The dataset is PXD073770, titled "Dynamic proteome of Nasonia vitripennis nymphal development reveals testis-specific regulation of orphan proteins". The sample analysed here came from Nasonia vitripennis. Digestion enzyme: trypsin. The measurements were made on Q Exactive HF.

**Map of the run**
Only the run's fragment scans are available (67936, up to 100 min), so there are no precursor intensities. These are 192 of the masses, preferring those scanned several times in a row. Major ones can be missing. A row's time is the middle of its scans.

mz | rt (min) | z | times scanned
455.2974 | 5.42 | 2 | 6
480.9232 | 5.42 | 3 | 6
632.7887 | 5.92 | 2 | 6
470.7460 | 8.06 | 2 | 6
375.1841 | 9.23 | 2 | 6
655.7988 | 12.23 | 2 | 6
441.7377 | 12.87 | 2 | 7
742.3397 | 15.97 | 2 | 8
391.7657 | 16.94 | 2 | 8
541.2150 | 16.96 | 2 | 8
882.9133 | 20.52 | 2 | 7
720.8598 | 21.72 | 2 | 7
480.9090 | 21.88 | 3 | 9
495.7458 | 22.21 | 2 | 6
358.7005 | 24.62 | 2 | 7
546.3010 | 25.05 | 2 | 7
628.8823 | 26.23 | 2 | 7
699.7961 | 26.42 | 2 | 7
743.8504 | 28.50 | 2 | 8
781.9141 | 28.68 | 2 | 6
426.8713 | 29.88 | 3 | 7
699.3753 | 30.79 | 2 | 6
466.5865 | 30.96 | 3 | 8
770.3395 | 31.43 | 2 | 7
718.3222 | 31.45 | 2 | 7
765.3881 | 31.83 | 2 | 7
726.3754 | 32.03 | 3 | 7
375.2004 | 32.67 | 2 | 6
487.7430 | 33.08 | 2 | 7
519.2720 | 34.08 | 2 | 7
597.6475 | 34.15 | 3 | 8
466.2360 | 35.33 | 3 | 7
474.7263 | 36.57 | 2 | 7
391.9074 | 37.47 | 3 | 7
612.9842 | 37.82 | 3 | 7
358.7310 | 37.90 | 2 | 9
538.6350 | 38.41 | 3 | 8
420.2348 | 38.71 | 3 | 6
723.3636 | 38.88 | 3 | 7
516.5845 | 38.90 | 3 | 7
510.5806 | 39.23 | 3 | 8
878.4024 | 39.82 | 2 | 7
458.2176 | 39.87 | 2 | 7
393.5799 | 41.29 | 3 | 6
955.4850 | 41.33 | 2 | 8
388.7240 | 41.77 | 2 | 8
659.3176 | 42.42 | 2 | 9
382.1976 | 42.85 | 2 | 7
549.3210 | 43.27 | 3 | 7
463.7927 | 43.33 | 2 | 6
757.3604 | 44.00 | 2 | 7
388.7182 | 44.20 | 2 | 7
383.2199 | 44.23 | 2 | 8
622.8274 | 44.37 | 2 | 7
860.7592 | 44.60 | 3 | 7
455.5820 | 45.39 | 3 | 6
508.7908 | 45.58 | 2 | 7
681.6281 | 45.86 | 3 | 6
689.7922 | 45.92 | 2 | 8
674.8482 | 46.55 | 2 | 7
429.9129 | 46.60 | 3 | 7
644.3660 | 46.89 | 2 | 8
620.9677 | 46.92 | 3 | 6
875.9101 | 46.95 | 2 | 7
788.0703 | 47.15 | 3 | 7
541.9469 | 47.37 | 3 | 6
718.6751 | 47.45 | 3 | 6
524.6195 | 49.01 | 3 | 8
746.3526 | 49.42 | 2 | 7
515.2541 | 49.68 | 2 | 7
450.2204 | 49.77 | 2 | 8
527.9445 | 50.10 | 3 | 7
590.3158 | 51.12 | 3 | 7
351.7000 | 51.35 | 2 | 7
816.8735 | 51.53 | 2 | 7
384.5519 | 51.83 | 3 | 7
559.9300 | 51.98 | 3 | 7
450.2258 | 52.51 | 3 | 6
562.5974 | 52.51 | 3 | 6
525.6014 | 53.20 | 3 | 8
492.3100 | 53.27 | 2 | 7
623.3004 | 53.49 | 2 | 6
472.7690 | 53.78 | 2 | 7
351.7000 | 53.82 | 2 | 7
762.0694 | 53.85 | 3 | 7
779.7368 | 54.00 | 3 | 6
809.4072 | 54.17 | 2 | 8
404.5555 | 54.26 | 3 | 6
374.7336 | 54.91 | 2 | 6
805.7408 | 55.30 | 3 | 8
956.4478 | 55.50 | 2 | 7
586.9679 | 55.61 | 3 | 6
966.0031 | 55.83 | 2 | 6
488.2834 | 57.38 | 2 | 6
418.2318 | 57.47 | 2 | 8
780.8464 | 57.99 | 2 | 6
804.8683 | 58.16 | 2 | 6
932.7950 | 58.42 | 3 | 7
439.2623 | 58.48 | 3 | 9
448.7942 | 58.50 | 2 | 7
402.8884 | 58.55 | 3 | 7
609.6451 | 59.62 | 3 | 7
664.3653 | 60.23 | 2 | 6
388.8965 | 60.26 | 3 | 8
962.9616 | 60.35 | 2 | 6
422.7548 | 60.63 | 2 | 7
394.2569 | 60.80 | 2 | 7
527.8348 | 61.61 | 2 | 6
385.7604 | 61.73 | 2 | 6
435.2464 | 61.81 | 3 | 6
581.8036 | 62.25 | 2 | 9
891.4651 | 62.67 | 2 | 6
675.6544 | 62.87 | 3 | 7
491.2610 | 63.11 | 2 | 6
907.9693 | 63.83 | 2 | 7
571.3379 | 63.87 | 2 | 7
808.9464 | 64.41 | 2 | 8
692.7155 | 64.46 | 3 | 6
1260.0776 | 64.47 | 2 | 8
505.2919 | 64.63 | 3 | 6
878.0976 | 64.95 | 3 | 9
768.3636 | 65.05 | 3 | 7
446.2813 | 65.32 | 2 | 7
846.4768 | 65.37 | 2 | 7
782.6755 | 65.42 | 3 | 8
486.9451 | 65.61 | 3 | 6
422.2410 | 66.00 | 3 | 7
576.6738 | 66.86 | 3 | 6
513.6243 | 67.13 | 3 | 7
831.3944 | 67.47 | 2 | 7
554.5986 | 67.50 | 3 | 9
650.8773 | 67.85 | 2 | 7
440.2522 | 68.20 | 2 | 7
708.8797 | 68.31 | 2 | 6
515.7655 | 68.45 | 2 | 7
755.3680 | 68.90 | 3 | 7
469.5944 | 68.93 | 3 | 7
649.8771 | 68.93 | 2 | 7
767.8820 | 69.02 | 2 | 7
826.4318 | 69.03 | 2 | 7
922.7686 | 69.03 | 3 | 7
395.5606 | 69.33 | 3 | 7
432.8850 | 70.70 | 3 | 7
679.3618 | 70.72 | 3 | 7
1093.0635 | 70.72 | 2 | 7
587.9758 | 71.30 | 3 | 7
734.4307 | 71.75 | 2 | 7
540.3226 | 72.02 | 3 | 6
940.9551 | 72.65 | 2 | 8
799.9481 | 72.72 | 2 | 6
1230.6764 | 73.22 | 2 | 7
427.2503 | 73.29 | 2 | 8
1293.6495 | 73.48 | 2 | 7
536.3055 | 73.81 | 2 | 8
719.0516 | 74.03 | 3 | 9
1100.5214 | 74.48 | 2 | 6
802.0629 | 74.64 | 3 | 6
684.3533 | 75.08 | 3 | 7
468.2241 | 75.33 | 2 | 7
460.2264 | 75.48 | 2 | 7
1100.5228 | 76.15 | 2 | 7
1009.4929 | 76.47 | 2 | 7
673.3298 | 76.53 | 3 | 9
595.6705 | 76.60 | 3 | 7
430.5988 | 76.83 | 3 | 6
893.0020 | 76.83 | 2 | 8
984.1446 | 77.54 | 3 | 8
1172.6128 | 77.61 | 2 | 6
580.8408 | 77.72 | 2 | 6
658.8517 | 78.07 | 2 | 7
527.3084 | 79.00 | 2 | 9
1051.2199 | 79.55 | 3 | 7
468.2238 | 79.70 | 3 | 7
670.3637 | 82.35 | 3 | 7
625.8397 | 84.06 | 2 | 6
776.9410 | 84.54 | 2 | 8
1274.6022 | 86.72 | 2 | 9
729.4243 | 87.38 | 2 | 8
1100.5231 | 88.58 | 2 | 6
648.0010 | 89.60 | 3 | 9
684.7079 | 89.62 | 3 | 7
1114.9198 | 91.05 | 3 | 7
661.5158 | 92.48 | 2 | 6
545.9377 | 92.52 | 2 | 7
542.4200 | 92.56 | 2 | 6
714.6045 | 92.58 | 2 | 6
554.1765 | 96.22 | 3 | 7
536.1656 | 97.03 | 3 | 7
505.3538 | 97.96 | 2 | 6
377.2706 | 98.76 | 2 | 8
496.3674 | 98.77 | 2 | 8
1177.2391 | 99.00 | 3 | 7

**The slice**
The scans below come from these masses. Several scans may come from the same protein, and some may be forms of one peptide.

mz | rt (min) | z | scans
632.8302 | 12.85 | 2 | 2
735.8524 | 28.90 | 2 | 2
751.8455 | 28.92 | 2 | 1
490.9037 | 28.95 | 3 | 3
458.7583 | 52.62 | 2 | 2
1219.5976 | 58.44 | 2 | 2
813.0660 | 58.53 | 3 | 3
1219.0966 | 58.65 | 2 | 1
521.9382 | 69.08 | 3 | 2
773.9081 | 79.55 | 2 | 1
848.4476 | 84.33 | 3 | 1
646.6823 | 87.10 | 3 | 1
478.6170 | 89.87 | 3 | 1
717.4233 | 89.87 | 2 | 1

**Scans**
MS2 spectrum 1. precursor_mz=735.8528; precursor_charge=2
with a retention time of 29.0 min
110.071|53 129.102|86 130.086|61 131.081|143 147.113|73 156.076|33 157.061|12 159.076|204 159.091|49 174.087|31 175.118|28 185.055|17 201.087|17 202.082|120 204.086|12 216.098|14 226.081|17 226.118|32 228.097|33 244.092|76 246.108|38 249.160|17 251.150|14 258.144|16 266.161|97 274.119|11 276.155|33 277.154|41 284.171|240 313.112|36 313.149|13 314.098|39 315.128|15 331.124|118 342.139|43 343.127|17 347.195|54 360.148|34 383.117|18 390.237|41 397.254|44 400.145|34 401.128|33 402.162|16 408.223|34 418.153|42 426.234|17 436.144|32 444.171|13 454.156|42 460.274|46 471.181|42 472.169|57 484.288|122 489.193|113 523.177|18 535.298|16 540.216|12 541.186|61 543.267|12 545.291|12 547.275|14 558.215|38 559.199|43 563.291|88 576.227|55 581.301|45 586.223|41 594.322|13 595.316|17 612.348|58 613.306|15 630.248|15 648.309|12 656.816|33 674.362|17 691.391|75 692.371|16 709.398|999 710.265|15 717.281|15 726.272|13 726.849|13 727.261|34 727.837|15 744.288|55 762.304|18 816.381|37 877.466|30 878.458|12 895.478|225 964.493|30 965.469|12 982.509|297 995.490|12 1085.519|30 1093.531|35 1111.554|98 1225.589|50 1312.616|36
Best match: SASNESWPQSIHK
How sure: 0.99
Ions assigned:
- imm(H), 110.071
- y1-H2O, 129.102
- y1-NH3, 130.086
- a2, 131.081
- y1, 147.113
- b2, 159.076
- imm(W), 159.091
- SN-CO internal, 174.087
- SN internal, 202.082
- QS internal, 216.098
- NE-H2O internal, 226.081
- PQ internal, 226.118
- b3-H2O, 228.097
- NE internal, 244.092
- b3, 246.108
- IH internal, 251.150
- y2-H2O, 266.161
- SW internal, 274.119
- y2, 284.171
- SNE-H2O internal, 313.112
- PQS internal, 313.149
- SNE internal, 331.124
- b4-H2O, 342.139
- b4-NH3, 343.127
- b4, 360.148
- y3, 397.254
- ASNE internal, 402.162
- SNES internal, 418.153
- PQSI internal, 426.234
- b5-H2O, 471.181
- b5-NH3, 472.169
- y4, 484.288
- b5, 489.193
- y9-H2O^2+, 547.275
- b6-H2O, 558.215
- b6-NH3, 559.199
- PQSIH internal, 563.291
- b6, 576.227
- y5-NH3, 595.316
- y5, 612.348
- y10^2+, 613.306
- y11-NH3^2+, 648.309
- y11^2+, 656.816
- y6-H2O, 691.391
- y6-NH3, 692.371
- y6, 709.398
- prec-H2O^2+, 726.849
- b7-H2O, 744.288
- b7, 762.304
- y7-H2O, 877.466
- y7-NH3, 878.458
- y7, 895.478
- y8-H2O, 964.493
- y8, 982.509
- y9-H2O, 1093.531
- y9, 1111.554
- y10, 1225.589
- y11, 1312.616

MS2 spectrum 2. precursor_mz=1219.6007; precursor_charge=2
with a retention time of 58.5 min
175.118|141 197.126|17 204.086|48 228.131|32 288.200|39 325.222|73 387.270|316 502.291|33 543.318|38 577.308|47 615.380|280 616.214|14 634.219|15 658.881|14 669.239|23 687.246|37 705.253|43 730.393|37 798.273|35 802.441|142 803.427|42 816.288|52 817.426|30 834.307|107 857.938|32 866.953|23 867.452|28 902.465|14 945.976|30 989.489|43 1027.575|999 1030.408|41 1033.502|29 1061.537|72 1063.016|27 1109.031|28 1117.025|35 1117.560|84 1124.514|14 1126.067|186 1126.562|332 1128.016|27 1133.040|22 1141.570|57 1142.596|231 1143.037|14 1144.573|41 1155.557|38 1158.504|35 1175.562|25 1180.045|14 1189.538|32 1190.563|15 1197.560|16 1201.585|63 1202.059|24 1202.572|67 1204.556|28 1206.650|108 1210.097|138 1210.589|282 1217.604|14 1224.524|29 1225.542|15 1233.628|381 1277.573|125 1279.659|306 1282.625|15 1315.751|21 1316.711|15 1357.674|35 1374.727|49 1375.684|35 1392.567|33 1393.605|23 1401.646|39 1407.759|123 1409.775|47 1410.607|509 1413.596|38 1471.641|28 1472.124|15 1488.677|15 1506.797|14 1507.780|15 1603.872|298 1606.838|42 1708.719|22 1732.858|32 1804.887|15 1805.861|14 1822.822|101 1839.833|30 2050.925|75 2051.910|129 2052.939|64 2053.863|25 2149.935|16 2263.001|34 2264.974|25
Best match: ADEGSSSAEPVKHDPLSDIDVLR as its M+1 isotope
How sure: 0.99
Ions assigned:
- y1, 175.118
- PV internal, 197.126
- y2, 288.200
- PVK internal, 325.222
- y3, 387.270
- y4, 502.291
- PVKHD internal, 577.308
- y5, 615.380
- b7-H2O, 616.214
- b7, 634.219
- b8-H2O, 687.246
- y14^2+, 802.441
- b9-H2O, 816.288
- y7, 817.426
- b9, 834.307
- y15^2+, 866.953
- y15^2+ 13C, 867.452
- y9, 1027.575
- y20^2+, 1061.537
- y21-NH3^2+, 1117.560
- y21^2+, 1126.067
- y21^2+ 13C, 1126.562
- y10, 1142.596
- prec-H2O^2+, 1210.097
- prec-NH3^2+, 1210.589
- b13-H2O, 1277.573
- y11, 1279.659
- b14-NH3, 1393.605
- y12, 1407.759
- b14, 1410.607
- y13, 1506.797
- y14, 1603.872
- b18, 1822.822
- b20, 2050.925

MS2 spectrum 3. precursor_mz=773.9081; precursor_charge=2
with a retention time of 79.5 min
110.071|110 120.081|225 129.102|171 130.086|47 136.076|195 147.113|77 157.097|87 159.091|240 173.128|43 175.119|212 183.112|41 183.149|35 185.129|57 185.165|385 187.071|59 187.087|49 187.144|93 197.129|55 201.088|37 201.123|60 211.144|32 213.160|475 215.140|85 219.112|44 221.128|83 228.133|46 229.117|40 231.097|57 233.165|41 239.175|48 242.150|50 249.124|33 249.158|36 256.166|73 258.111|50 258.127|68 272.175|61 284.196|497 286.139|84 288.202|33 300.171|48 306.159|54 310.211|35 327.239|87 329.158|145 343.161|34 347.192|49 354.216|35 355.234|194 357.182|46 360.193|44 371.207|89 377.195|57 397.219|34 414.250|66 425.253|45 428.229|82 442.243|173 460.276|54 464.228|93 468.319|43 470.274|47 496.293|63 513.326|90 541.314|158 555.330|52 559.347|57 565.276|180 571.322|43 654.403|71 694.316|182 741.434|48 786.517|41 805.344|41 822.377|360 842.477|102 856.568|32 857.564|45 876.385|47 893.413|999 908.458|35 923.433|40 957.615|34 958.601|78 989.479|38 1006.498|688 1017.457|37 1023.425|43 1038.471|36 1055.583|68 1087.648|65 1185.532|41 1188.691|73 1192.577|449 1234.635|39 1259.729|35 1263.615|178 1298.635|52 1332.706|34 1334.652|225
Best match: VLAAWLAQETSAMR
How sure: 0.99
Ions assigned:
- imm(W), 159.091
- y1, 175.119
- LA internal, 185.129
- a2, 185.165
- b2, 213.160
- ET internal, 231.097
- LAA internal, 256.166
- WL-CO internal, 272.175
- b3, 284.196
- WL internal, 300.171
- y2, 306.159
- a4, 327.239
- b4, 355.234
- AWL internal, 371.207
- y3, 377.195
- LAAW internal, 442.243
- y4, 464.228
- b5, 541.314
- y5, 565.276
- b6, 654.403
- y6, 694.316
- y7-NH3, 805.344
- y7, 822.377
- y8-NH3, 876.385
- y8, 893.413
- y9-NH3, 989.479
- y9, 1006.498
- y10, 1192.577
- y11, 1263.615
- y12, 1334.652
Likely interfering peptide: VGEATETALIVLAEK/2 at m/z 772.43, with y1 147.113, b2 157.097, b3 286.139, y3 347.192, y4 460.276, y5 559.347

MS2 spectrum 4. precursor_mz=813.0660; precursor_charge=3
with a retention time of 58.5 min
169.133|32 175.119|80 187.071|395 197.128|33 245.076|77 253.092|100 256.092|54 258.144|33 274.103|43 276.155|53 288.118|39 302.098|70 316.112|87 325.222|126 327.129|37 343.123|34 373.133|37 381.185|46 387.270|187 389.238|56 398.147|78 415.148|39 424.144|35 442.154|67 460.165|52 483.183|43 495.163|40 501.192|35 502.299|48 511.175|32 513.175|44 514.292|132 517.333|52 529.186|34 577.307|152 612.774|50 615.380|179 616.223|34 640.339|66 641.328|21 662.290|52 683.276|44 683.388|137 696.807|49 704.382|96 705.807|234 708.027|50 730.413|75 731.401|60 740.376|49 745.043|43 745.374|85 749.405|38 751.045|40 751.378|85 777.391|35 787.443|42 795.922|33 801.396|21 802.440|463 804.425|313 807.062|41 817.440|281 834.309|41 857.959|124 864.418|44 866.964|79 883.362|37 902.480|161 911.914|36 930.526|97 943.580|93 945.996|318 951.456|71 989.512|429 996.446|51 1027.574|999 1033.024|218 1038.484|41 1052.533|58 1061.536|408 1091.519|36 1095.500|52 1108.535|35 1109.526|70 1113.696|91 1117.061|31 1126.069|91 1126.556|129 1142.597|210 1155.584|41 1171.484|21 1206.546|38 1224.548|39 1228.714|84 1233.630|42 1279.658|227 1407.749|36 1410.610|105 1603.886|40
Best match: ADEGSSSAEPVKHDPLSDIDVLR
How sure: 0.99
Ions assigned:
- PV-CO internal, 169.133
- y1, 175.119
- b2, 187.071
- PV internal, 197.128
- DE internal, 245.076
- HD internal, 253.092
- EGS-H2O internal, 256.092
- EGS internal, 274.103
- a3, 288.118
- DEG internal, 302.098
- b3, 316.112
- PVK internal, 325.222
- b4, 373.133
- KHD internal, 381.185
- y3, 387.270
- b5-H2O, 442.154
- b5, 460.165
- y4, 502.299
- y9^2+, 514.292
- b6-H2O, 529.186
- PVKHD internal, 577.307
- y5, 615.380
- b7-H2O, 616.223
- y11^2+, 640.339
- b14-H2O^2+, 696.807
- y12^2+, 704.382
- b14^2+, 705.807
- y20^3+, 708.027
- y6, 730.413
- y21^3+, 751.045
- y21^3+ 13C, 751.378
- y14^2+, 802.440
- prec-H2O^3+, 807.062
- y7, 817.440
- b9, 834.309
- y15-H2O^2+, 857.959
- y15^2+, 866.964
- y16^2+, 902.480
- b18^2+, 911.914
- y8, 930.526
- y17^2+, 945.996
- y18^2+, 989.512
- y9, 1027.574
- y19^2+, 1033.024
- y20-H2O^2+, 1052.533
- y20^2+, 1061.536
- y21-H2O^2+, 1117.061
- y21^2+, 1126.069
- y10, 1142.597
- y11, 1279.658
- y12, 1407.749
- b14, 1410.610
- y14, 1603.886

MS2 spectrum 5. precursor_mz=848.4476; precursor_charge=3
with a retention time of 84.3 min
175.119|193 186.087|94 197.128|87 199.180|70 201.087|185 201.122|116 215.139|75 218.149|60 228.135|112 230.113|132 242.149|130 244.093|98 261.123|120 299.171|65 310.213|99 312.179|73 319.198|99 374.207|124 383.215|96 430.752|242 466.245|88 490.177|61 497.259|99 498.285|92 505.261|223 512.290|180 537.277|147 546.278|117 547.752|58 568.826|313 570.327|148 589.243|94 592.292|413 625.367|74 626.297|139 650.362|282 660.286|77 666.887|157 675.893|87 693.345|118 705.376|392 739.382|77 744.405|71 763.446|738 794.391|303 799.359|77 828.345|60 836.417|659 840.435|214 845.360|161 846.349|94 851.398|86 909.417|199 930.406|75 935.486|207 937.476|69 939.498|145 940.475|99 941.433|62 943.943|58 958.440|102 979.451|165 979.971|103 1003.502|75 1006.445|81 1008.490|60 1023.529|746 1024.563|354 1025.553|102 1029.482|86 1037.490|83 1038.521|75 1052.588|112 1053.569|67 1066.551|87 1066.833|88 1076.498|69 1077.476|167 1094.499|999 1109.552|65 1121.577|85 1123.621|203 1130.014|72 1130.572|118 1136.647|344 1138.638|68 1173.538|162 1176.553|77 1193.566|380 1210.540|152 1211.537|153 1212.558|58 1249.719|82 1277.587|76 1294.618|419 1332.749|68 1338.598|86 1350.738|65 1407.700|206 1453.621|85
Best match: TQVHALLPYILTVANDTFYAHR
How sure: 0.90
Ions assigned:
- y1, 175.119
- AN internal, 186.087
- LT-H2O internal, 197.128
- TV internal, 201.122
- LT internal, 215.139
- QV internal, 228.135
- b2, 230.113
- PY internal, 261.123
- y2, 312.179
- LPY internal, 374.207
- y3, 383.215
- b8^2+, 430.752
- b4, 466.245
- b9^2+, 512.290
- b5, 537.277
- y4, 546.278
- y9^2+, 547.752
- b10^2+, 568.826
- b11^2+, 625.367
- b6, 650.362
- b12-H2O^2+, 666.887
- b12^2+, 675.893
- y5, 693.345
- b7, 763.446
- y6, 794.391
- y7, 909.417
- y8-NH3, 1006.445
- y9-H2O, 1076.498
- y9-NH3, 1077.476
- y9, 1094.499
- b10, 1136.647
- y10-NH3, 1176.553
- y10, 1193.566
- b11, 1249.719
- y11-NH3, 1277.587
- y11, 1294.618
- y12, 1407.700

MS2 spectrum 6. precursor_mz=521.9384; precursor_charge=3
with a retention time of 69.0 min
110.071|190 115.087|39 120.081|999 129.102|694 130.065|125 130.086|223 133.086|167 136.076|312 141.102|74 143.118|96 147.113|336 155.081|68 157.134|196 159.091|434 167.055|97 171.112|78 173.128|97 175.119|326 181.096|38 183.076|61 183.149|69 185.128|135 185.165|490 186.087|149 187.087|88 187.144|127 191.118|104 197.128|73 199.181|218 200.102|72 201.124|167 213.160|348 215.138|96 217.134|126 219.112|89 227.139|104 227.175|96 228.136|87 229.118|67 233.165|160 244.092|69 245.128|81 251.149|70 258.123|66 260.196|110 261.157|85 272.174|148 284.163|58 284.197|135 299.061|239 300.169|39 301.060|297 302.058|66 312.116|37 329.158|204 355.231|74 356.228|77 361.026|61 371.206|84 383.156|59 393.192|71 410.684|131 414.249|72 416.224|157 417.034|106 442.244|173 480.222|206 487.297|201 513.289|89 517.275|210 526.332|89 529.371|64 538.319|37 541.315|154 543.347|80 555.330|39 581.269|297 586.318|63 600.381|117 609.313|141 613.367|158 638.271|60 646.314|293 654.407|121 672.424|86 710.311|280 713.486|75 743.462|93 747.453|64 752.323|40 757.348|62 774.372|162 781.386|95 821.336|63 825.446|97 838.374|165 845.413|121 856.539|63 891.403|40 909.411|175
Best match: VLAAWLAQETSAM[Oxidation]R as its M+1 isotope
How sure: 0.99
Ions assigned:
- imm(W), 159.091
- y1, 175.119
- a2, 185.165
- b2, 213.160
- b3, 284.197
- b4, 355.231
- AWL internal, 371.206
- y3, 393.192
- y7-H2O^2+, 410.684
- y4-CH4SO, 416.224
- LAAW internal, 442.244
- y4, 480.222
- y5-CH4SO, 517.275
- b5, 541.315
- y5, 581.269
- y6-CH4SO, 646.314
- y6, 710.311
- y7-CH4SO, 774.372
- y7-NH3, 821.336
- y7, 838.374
- y8-CH4SO, 845.413
- y8-H2O, 891.403
- y8, 909.411

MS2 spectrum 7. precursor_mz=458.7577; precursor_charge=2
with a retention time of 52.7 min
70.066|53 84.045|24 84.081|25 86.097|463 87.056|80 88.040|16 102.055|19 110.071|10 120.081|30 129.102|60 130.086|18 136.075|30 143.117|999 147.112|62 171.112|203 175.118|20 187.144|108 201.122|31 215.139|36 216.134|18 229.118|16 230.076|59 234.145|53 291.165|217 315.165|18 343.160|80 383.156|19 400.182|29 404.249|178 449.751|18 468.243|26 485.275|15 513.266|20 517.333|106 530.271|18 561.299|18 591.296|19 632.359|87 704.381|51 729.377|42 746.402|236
Best match: GLNDILGSK
How sure: 0.99
Ions assigned:
- imm(K-NH3), 84.081
- imm(L/I), 86.097
- imm(N), 87.056
- imm(D), 88.040
- y1-H2O, 129.102
- y1-NH3, 130.086
- a2, 143.117
- y1, 147.112
- b2, 171.112
- DI-CO internal, 201.122
- y2-H2O, 216.134
- DI internal, 229.118
- ND internal, 230.076
- y2, 234.145
- y3, 291.165
- LND internal, 343.160
- b4-NH3, 383.156
- b4, 400.182
- y4, 404.249
- prec-H2O^2+, 449.751
- b5, 513.266
- y5, 517.333
- y6, 632.359
- y7-NH3, 729.377
- y7, 746.402

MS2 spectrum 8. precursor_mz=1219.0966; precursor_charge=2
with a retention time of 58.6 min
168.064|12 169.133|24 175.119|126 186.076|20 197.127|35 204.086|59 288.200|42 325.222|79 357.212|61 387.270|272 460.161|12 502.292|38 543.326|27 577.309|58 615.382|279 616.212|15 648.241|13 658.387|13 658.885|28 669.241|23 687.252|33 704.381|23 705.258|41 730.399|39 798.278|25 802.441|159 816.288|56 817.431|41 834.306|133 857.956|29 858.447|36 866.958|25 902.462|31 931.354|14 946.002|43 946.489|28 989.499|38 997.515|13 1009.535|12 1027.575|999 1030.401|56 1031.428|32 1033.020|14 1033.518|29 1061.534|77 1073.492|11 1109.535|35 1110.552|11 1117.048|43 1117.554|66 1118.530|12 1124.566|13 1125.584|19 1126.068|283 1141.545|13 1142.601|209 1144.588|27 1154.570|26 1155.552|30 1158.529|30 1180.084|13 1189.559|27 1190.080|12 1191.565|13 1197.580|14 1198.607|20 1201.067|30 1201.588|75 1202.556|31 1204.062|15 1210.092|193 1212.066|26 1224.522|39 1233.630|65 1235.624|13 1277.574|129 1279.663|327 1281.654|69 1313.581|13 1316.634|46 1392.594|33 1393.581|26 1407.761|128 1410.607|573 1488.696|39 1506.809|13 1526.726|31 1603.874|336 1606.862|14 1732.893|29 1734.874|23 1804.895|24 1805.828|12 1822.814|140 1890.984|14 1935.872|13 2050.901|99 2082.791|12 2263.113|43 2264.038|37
Same neutral mass as scan 4, at another charge and at about the same time. Shared peaks include scan 4's y14, y14^2+, y15^2+, y17^2+, y18^2+, y19^2+, y20^2+ and y21^2+.
Best match: ADEGSSSAEPVKHDPLSDIDVLR
How sure: 0.99
Ions assigned:
- PV-CO internal, 169.133
- y1, 175.119
- PV internal, 197.127
- y2, 288.200
- PVK internal, 325.222
- y3, 387.270
- b5, 460.161
- y4, 502.292
- PVKHD internal, 577.309
- y5, 615.382
- b7-H2O, 616.212
- b8-H2O, 687.252
- y12^2+, 704.381
- b8, 705.258
- y6, 730.399
- y14^2+, 802.441
- b9-H2O, 816.288
- y7, 817.431
- b9, 834.306
- y15-H2O^2+, 857.956
- y15-NH3^2+, 858.447
- y15^2+, 866.958
- b10, 931.354
- y17^2+, 946.002
- y18^2+, 989.499
- y9, 1027.575
- y19^2+, 1033.020
- y19^2+ 13C, 1033.518
- y20^2+, 1061.534
- y21-H2O^2+, 1117.048
- y21-NH3^2+, 1117.554
- y10-NH3, 1125.584
- y21^2+, 1126.068
- y10, 1142.601
- b12, 1158.529
- prec-H2O^2+, 1210.092
- b13-H2O, 1277.574
- y11, 1279.663
- b14-H2O, 1392.594
- b14-NH3, 1393.581
- y12, 1407.761
- b14, 1410.607
- y13, 1506.809
- y14, 1603.874
- y15, 1732.893
- b18, 1822.814
- y17, 1890.984
- b19, 1935.872
- b20, 2050.901
- b22, 2263.113

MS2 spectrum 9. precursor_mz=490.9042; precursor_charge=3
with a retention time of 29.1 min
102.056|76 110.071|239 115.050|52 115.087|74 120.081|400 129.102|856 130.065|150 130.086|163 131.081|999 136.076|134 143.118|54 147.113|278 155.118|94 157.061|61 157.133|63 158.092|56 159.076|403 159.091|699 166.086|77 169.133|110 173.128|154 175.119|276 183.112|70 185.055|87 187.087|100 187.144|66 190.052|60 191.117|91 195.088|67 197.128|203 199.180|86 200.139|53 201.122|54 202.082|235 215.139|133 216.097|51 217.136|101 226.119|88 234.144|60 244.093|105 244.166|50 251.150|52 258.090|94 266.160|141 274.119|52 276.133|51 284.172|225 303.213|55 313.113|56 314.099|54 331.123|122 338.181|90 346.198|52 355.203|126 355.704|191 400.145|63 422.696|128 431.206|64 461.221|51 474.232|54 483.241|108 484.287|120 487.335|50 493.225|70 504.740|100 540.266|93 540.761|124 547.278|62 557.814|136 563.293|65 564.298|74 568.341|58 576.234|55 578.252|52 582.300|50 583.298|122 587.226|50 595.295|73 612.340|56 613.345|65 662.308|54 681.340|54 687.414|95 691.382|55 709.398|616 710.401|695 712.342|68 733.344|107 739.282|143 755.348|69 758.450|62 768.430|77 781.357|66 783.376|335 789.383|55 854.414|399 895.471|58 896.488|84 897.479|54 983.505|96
Same neutral mass as scan 1, in a different charge state and at about the same time. The peaks in common include that scan's b2, y1, y2, y4, y5, y6 and y7.
Best match: SASNESWPQSIHK
How sure: 0.99
Ions assigned:
- imm(E), 102.056
- imm(H), 110.071
- y1-H2O, 129.102
- y1-NH3, 130.086
- a2, 131.081
- y1, 147.113
- b2, 159.076
- imm(W), 159.091
- y2-H2O, 266.160
- y2, 284.172
- SNE-H2O internal, 313.113
- SNE internal, 331.123
- SIH internal, 338.181
- y6-H2O^2+, 346.198
- y6^2+, 355.203
- y8-NH3^2+, 483.241
- y4, 484.287
- y9-H2O^2+, 547.278
- PQSIH internal, 563.293
- y5, 612.340
- y6-H2O, 691.382
- y6, 709.398
- y7, 895.471
Likely interfering peptide: KAAEFNFR/2 at m/z 491.76, with y1 175.119, b2 200.139, y4 583.298, y5 712.342, y6 783.376, y7 854.414

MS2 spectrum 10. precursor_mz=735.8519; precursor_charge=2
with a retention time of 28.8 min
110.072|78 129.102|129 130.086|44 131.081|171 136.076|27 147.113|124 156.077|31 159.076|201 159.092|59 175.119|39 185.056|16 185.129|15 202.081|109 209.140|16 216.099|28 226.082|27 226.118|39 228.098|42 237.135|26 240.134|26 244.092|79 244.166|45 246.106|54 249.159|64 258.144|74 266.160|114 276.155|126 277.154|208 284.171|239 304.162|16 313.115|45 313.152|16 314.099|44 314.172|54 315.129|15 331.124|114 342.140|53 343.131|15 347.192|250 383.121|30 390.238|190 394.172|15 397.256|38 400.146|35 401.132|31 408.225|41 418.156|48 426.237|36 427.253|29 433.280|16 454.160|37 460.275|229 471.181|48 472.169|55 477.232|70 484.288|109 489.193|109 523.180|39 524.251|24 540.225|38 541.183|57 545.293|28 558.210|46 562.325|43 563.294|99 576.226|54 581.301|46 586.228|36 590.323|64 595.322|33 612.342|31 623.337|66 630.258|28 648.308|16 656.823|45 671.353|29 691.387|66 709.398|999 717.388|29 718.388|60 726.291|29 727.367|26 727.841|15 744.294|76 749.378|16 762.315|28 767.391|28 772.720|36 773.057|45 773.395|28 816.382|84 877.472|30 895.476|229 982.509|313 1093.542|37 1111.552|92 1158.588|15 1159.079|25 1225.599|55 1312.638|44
Same neutral mass as scan 9, at another charge and at about the same time. Shared peaks include that scan's b2, y1, y2, y4, y5, y6 and y7.
Best match: SASNESWPQSIHK
How sure: 0.99
Ions assigned:
- imm(H), 110.072
- y1-H2O, 129.102
- y1-NH3, 130.086
- a2, 131.081
- y1, 147.113
- b2, 159.076
- imm(W), 159.092
- SN internal, 202.081
- QS internal, 216.099
- NE-H2O internal, 226.082
- PQ internal, 226.118
- b3-H2O, 228.098
- NE internal, 244.092
- b3, 246.106
- y2-H2O, 266.160
- y2, 284.171
- SNE-H2O internal, 313.115
- PQS internal, 313.152
- SNE internal, 331.124
- b4-H2O, 342.140
- y3, 397.256
- SNES internal, 418.156
- PQSI internal, 426.237
- b5-H2O, 471.181
- b5-NH3, 472.169
- y4, 484.288
- b5, 489.193
- b6-H2O, 558.210
- PQSIH internal, 563.294
- b6, 576.226
- y5-NH3, 595.322
- y5, 612.342
- y11-NH3^2+, 648.308
- y11^2+, 656.823
- y6-H2O, 691.387
- y6, 709.398
- b7-H2O, 744.294
- b7, 762.315
- y7-H2O, 877.472
- y7, 895.476
- y8, 982.509
- y9-H2O, 1093.542
- y9, 1111.552
- y10, 1225.599
- y11, 1312.638

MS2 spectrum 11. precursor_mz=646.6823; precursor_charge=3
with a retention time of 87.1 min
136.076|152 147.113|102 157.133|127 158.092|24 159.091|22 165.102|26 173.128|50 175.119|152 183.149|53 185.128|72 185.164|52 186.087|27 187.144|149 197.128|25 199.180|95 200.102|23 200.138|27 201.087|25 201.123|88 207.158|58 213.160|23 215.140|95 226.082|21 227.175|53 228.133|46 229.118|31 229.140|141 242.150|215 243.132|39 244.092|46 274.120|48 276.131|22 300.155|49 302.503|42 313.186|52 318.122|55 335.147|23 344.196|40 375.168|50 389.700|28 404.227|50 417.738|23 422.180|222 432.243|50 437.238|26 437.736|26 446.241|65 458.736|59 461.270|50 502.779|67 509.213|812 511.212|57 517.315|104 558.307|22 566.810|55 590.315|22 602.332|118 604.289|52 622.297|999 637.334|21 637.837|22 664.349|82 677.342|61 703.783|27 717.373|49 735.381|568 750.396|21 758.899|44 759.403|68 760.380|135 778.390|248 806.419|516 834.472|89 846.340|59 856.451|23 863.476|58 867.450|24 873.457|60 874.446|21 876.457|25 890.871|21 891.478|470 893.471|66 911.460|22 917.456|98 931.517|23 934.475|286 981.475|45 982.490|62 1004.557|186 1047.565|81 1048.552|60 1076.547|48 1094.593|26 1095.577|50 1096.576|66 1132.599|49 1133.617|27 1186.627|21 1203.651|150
Best match: KFQLC[Carbamidomethyl]TILQALLSSC[Carbamidomethyl]R
How sure: 0.99
Ions assigned:
- AL-CO internal, 157.133
- y1-NH3, 158.092
- LS-CO internal, 173.128
- y1, 175.119
- AL internal, 185.128
- TI-CO internal, 187.144
- TI-H2O internal, 197.128
- IL-CO internal, 199.180
- QA internal, 200.102
- LS internal, 201.123
- TI internal, 215.140
- IL internal, 227.175
- QL internal, 242.150
- LC[Carbamidomethyl] internal, 274.120
- FQ internal, 276.131
- LQA internal, 313.186
- y2-NH3, 318.122
- y2, 335.147
- LC[Carbamidomethyl]T internal, 375.168
- b6^2+, 389.700
- b3, 404.227
- y3, 422.180
- b7-H2O^2+, 437.238
- b7-H2O^2+ 13C, 437.736
- b7^2+, 446.241
- y8-H2O^2+, 458.736
- b8^2+, 502.779
- y4, 509.213
- b4, 517.315
- b9^2+, 566.810
- b10^2+, 602.332
- y5-H2O, 604.289
- y5, 622.297
- b5, 677.342
- y6-H2O, 717.373
- y6, 735.381
- a6, 750.396
- y13-H2O^2+, 758.899
- y13-NH3^2+, 759.403
- b6-H2O, 760.380
- b6, 778.390
- y7, 806.419
- a7, 863.476
- b7-H2O, 873.457
- b7-NH3, 874.446
- b7, 891.478
- y8-NH3, 917.456
- y8, 934.475
- b8, 1004.557
- y9, 1047.565
- b10-NH3, 1186.627
- b10, 1203.651

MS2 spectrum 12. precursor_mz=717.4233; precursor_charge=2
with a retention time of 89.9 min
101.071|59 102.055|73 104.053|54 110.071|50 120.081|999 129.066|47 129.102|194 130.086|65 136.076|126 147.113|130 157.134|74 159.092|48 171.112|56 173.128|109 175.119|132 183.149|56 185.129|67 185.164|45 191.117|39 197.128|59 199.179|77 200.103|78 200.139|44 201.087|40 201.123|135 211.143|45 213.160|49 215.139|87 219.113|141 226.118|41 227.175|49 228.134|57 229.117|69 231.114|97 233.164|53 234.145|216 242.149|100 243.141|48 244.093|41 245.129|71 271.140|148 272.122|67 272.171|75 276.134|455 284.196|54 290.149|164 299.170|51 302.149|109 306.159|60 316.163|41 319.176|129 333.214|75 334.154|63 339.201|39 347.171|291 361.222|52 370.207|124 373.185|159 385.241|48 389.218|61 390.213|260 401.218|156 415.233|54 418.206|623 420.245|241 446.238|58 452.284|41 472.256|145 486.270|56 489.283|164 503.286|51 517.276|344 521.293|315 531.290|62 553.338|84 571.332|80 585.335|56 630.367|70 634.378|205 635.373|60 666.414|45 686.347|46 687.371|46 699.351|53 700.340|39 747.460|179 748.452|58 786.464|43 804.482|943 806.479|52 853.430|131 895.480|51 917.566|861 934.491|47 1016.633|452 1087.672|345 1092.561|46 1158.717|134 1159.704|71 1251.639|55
Best match: GAFAAVIGLLTSVSK
How sure: 0.99
Ions assigned:
- a2, 101.071
- imm(F), 120.081
- b2, 129.066
- y1-H2O, 129.102
- y1-NH3, 130.086
- y1, 147.113
- AV internal, 171.112
- VI-CO internal, 185.164
- AF-CO internal, 191.117
- LT-H2O internal, 197.128
- LL-CO internal, 199.179
- VI internal, 213.160
- LT internal, 215.139
- AF internal, 219.113
- LL internal, 227.175
- y2, 234.145
- AAV internal, 242.149
- b3, 276.134
- AVI internal, 284.196
- AFA internal, 290.149
- a4, 319.176
- y3, 333.214
- b4, 347.171
- GLLT internal, 385.241
- FAAV internal, 389.218
- a5, 390.213
- b5, 418.206
- y4, 420.245
- a6, 489.283
- y5-H2O, 503.286
- b6, 517.276
- y5, 521.293
- b7, 630.367
- y6, 634.378
- y7, 747.460
- y8-H2O, 786.464
- y8, 804.482
- y9, 917.566
- y10, 1016.633
- y11, 1087.672
- y12, 1158.717

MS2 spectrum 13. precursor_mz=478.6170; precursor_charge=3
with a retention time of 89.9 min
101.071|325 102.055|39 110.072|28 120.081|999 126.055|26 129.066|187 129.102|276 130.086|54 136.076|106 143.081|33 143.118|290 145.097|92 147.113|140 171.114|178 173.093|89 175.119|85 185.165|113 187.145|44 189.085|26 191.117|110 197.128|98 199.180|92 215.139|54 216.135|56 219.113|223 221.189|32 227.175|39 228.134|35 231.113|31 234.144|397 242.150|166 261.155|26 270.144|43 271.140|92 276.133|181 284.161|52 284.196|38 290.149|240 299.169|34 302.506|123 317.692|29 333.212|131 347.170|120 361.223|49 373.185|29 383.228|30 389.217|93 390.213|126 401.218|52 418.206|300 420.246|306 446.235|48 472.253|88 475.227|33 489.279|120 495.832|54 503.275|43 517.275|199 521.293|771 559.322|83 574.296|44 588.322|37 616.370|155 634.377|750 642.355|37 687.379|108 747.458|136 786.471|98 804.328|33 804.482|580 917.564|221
Same neutral mass as scan 12, at another charge and at about the same time. The peaks in common include scan 12's y2, y3, y4, y5, y6, y7, y8 and y9.
Best match: GAFAAVIGLLTSVSK
How sure: 0.99
Ions assigned:
- a2, 101.071
- imm(F), 120.081
- b2, 129.066
- y1-H2O, 129.102
- y1-NH3, 130.086
- AA internal, 143.081
- AV-CO internal, 143.118
- y1, 147.113
- AV internal, 171.114
- LT-CO internal, 187.145
- TS internal, 189.085
- AF-CO internal, 191.117
- LT-H2O internal, 197.128
- LL-CO internal, 199.180
- LT internal, 215.139
- y2-H2O, 216.135
- AF internal, 219.113
- LL internal, 227.175
- y2, 234.144
- AAV internal, 242.150
- b3, 276.133
- AVI internal, 284.196
- AFA internal, 290.149
- y6^2+, 317.692
- y3, 333.212
- b4, 347.170
- FAAV internal, 389.217
- a5, 390.213
- b5, 418.206
- y4, 420.246
- a6, 489.279
- y5-H2O, 503.275
- b6, 517.275
- y5, 521.293
- y6-H2O, 616.370
- y6, 634.377
- b8, 687.379
- y7, 747.458
- y8-H2O, 786.471
- y8, 804.482
- y9, 917.564

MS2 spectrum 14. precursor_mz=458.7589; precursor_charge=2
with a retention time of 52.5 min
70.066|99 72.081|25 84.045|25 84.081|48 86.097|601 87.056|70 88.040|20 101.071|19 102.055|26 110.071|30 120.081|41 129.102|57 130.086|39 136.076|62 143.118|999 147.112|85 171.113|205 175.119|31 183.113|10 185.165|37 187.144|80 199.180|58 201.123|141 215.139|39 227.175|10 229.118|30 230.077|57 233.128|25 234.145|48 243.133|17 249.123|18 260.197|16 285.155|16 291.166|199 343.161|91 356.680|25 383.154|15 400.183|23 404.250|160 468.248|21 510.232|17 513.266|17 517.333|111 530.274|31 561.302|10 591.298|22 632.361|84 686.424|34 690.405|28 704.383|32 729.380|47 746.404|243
Same precursor as scan 7 and at about the same time. The peaks in common include that scan's b5, y1, y2, y3, y4, y5, y6 and y7.
Best match: GLNDILGSK
How sure: 0.99
Ions assigned:
- imm(K-NH3), 84.081
- imm(L/I), 86.097
- imm(N), 87.056
- imm(D), 88.040
- y1-H2O, 129.102
- y1-NH3, 130.086
- a2, 143.118
- y1, 147.112
- b2, 171.113
- IL-CO internal, 199.180
- DI-CO internal, 201.123
- IL internal, 227.175
- DI internal, 229.118
- ND internal, 230.077
- y2, 234.145
- b3, 285.155
- y3, 291.166
- LND internal, 343.161
- b4-NH3, 383.154
- b4, 400.183
- y4, 404.250
- b5, 513.266
- y5, 517.333
- y6, 632.361
- y7-NH3, 729.380
- y7, 746.404

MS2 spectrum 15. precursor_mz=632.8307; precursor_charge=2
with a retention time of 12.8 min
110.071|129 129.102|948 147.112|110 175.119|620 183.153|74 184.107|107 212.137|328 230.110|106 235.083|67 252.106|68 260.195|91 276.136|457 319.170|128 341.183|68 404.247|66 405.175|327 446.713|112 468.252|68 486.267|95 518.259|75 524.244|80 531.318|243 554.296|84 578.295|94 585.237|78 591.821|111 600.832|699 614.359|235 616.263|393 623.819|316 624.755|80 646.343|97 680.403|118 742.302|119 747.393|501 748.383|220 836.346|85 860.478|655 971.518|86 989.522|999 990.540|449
Best match: M[Oxidation]KELTDVKER
How sure: 0.99
Ions assigned:
- y1, 175.119
- b2-CH4SO, 212.137
- b2, 276.136
- b3, 405.175
- y8-H2O^2+, 486.267
- b4, 518.259
- y4, 531.318
- prec-CH4SO^2+, 600.832
- prec-H2O^2+, 623.819
- y5, 646.343
- y6, 747.393
- y7, 860.478
- y8-H2O, 971.518
- y8, 989.522

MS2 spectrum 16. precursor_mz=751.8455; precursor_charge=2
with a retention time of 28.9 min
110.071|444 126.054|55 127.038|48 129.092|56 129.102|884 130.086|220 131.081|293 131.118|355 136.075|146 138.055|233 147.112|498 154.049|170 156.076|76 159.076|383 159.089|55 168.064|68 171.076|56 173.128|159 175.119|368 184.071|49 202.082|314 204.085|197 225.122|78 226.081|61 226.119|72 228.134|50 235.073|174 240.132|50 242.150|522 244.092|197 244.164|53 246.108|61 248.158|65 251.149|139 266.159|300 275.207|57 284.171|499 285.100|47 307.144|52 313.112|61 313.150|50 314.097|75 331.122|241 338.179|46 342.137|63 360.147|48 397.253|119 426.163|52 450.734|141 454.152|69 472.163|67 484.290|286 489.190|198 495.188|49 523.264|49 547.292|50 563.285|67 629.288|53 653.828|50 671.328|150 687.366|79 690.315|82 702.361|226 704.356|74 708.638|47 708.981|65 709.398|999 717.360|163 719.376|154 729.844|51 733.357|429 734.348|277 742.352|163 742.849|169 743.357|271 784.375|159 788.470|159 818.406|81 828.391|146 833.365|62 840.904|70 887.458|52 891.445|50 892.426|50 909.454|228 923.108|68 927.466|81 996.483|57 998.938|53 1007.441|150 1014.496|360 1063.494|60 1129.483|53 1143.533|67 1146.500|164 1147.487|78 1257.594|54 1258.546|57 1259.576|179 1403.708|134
Relative to scan 1, this peptide measures about 31.99 Da heavier. Shared peaks include scan 1's b3, b4, b5, y1, y2, y3, y4 and y6. Moved by the same mass, divided by the ion's charge: scan 1's y7 to 927.466, y8 to 1014.496, y9 to 1143.533, y10 to 1257.594, y10^2+ to 629.288.
Best match: SASNESW[Dioxidation]PQSIHK
How sure: 0.90
Ions assigned:
- imm(H), 110.071
- y1-H2O, 129.102
- y1-NH3, 130.086
- a2, 131.081
- y1, 147.112
- b2, 159.076
- imm(W), 159.089
- b3, 246.108
- y2-H2O, 266.159
- y2, 284.171
- SNE-H2O internal, 313.112
- PQS internal, 313.150
- SNE internal, 331.122
- SIH internal, 338.179
- b4-H2O, 342.137
- b4, 360.147
- y3, 397.253
- b5-NH3, 472.163
- y4, 484.290
- b5, 489.190
- y10^2+, 629.288
- y6, 709.398
- prec-H2O^2+, 742.849
- prec-H2O^2+ 13C, 743.357
- y7-H2O, 909.454
- y7, 927.466
- y8-H2O, 996.483
- y8, 1014.496
- y9, 1143.533
- y10, 1257.594

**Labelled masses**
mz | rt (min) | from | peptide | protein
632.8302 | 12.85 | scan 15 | M[Oxidation]KELTDVKER | Neurochondrin-like protein (A0A7M7M241)
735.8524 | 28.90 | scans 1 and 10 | SASNESWPQSIHK | Neurochondrin-like protein (A0A7M7M241)
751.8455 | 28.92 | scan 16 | SASNESW[Dioxidation]PQSIHK | Neurochondrin-like protein (A0A7M7M241)
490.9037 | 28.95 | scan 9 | SASNESWPQSIHK | Neurochondrin-like protein (A0A7M7M241)
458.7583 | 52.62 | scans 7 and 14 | GLNDILGSK | Neurochondrin-like protein (A0A7M7M241)
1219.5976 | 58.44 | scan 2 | ADEGSSSAEPVKHDPLSDIDVLR as its M+1 isotope | Neurochondrin-like protein (A0A7M7M241)
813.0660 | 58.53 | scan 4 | ADEGSSSAEPVKHDPLSDIDVLR | Neurochondrin-like protein (A0A7M7M241)
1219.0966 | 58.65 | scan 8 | ADEGSSSAEPVKHDPLSDIDVLR | Neurochondrin-like protein (A0A7M7M241)
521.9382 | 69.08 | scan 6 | VLAAWLAQETSAM[Oxidation]R as its M+1 isotope | Neurochondrin-like protein (A0A7M7M241)
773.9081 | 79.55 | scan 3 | VLAAWLAQETSAMR | Neurochondrin-like protein (A0A7M7M241)
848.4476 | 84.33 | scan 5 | TQVHALLPYILTVANDTFYAHR | Neurochondrin-like protein (A0A7M7M241)
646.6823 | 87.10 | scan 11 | KFQLC[Carbamidomethyl]TILQALLSSC[Carbamidomethyl]R | Neurochondrin-like protein (A0A7M7M241)
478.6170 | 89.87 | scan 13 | GAFAAVIGLLTSVSK | Neurochondrin-like protein (A0A7M7M241)
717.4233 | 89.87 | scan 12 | GAFAAVIGLLTSVSK | Neurochondrin-like protein (A0A7M7M241)

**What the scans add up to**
- Scans 1, 2, 3, 4, 5, 6, 7, 8, 9, 10, 11, 12, 13, 14, 15 and 16: 8 peptides of Neurochondrin-like protein (103316962, A0A7M7M241). These scans cover residues 215-230, 237-258, 359-383, 392-427 and 441-463 of its 748 residues.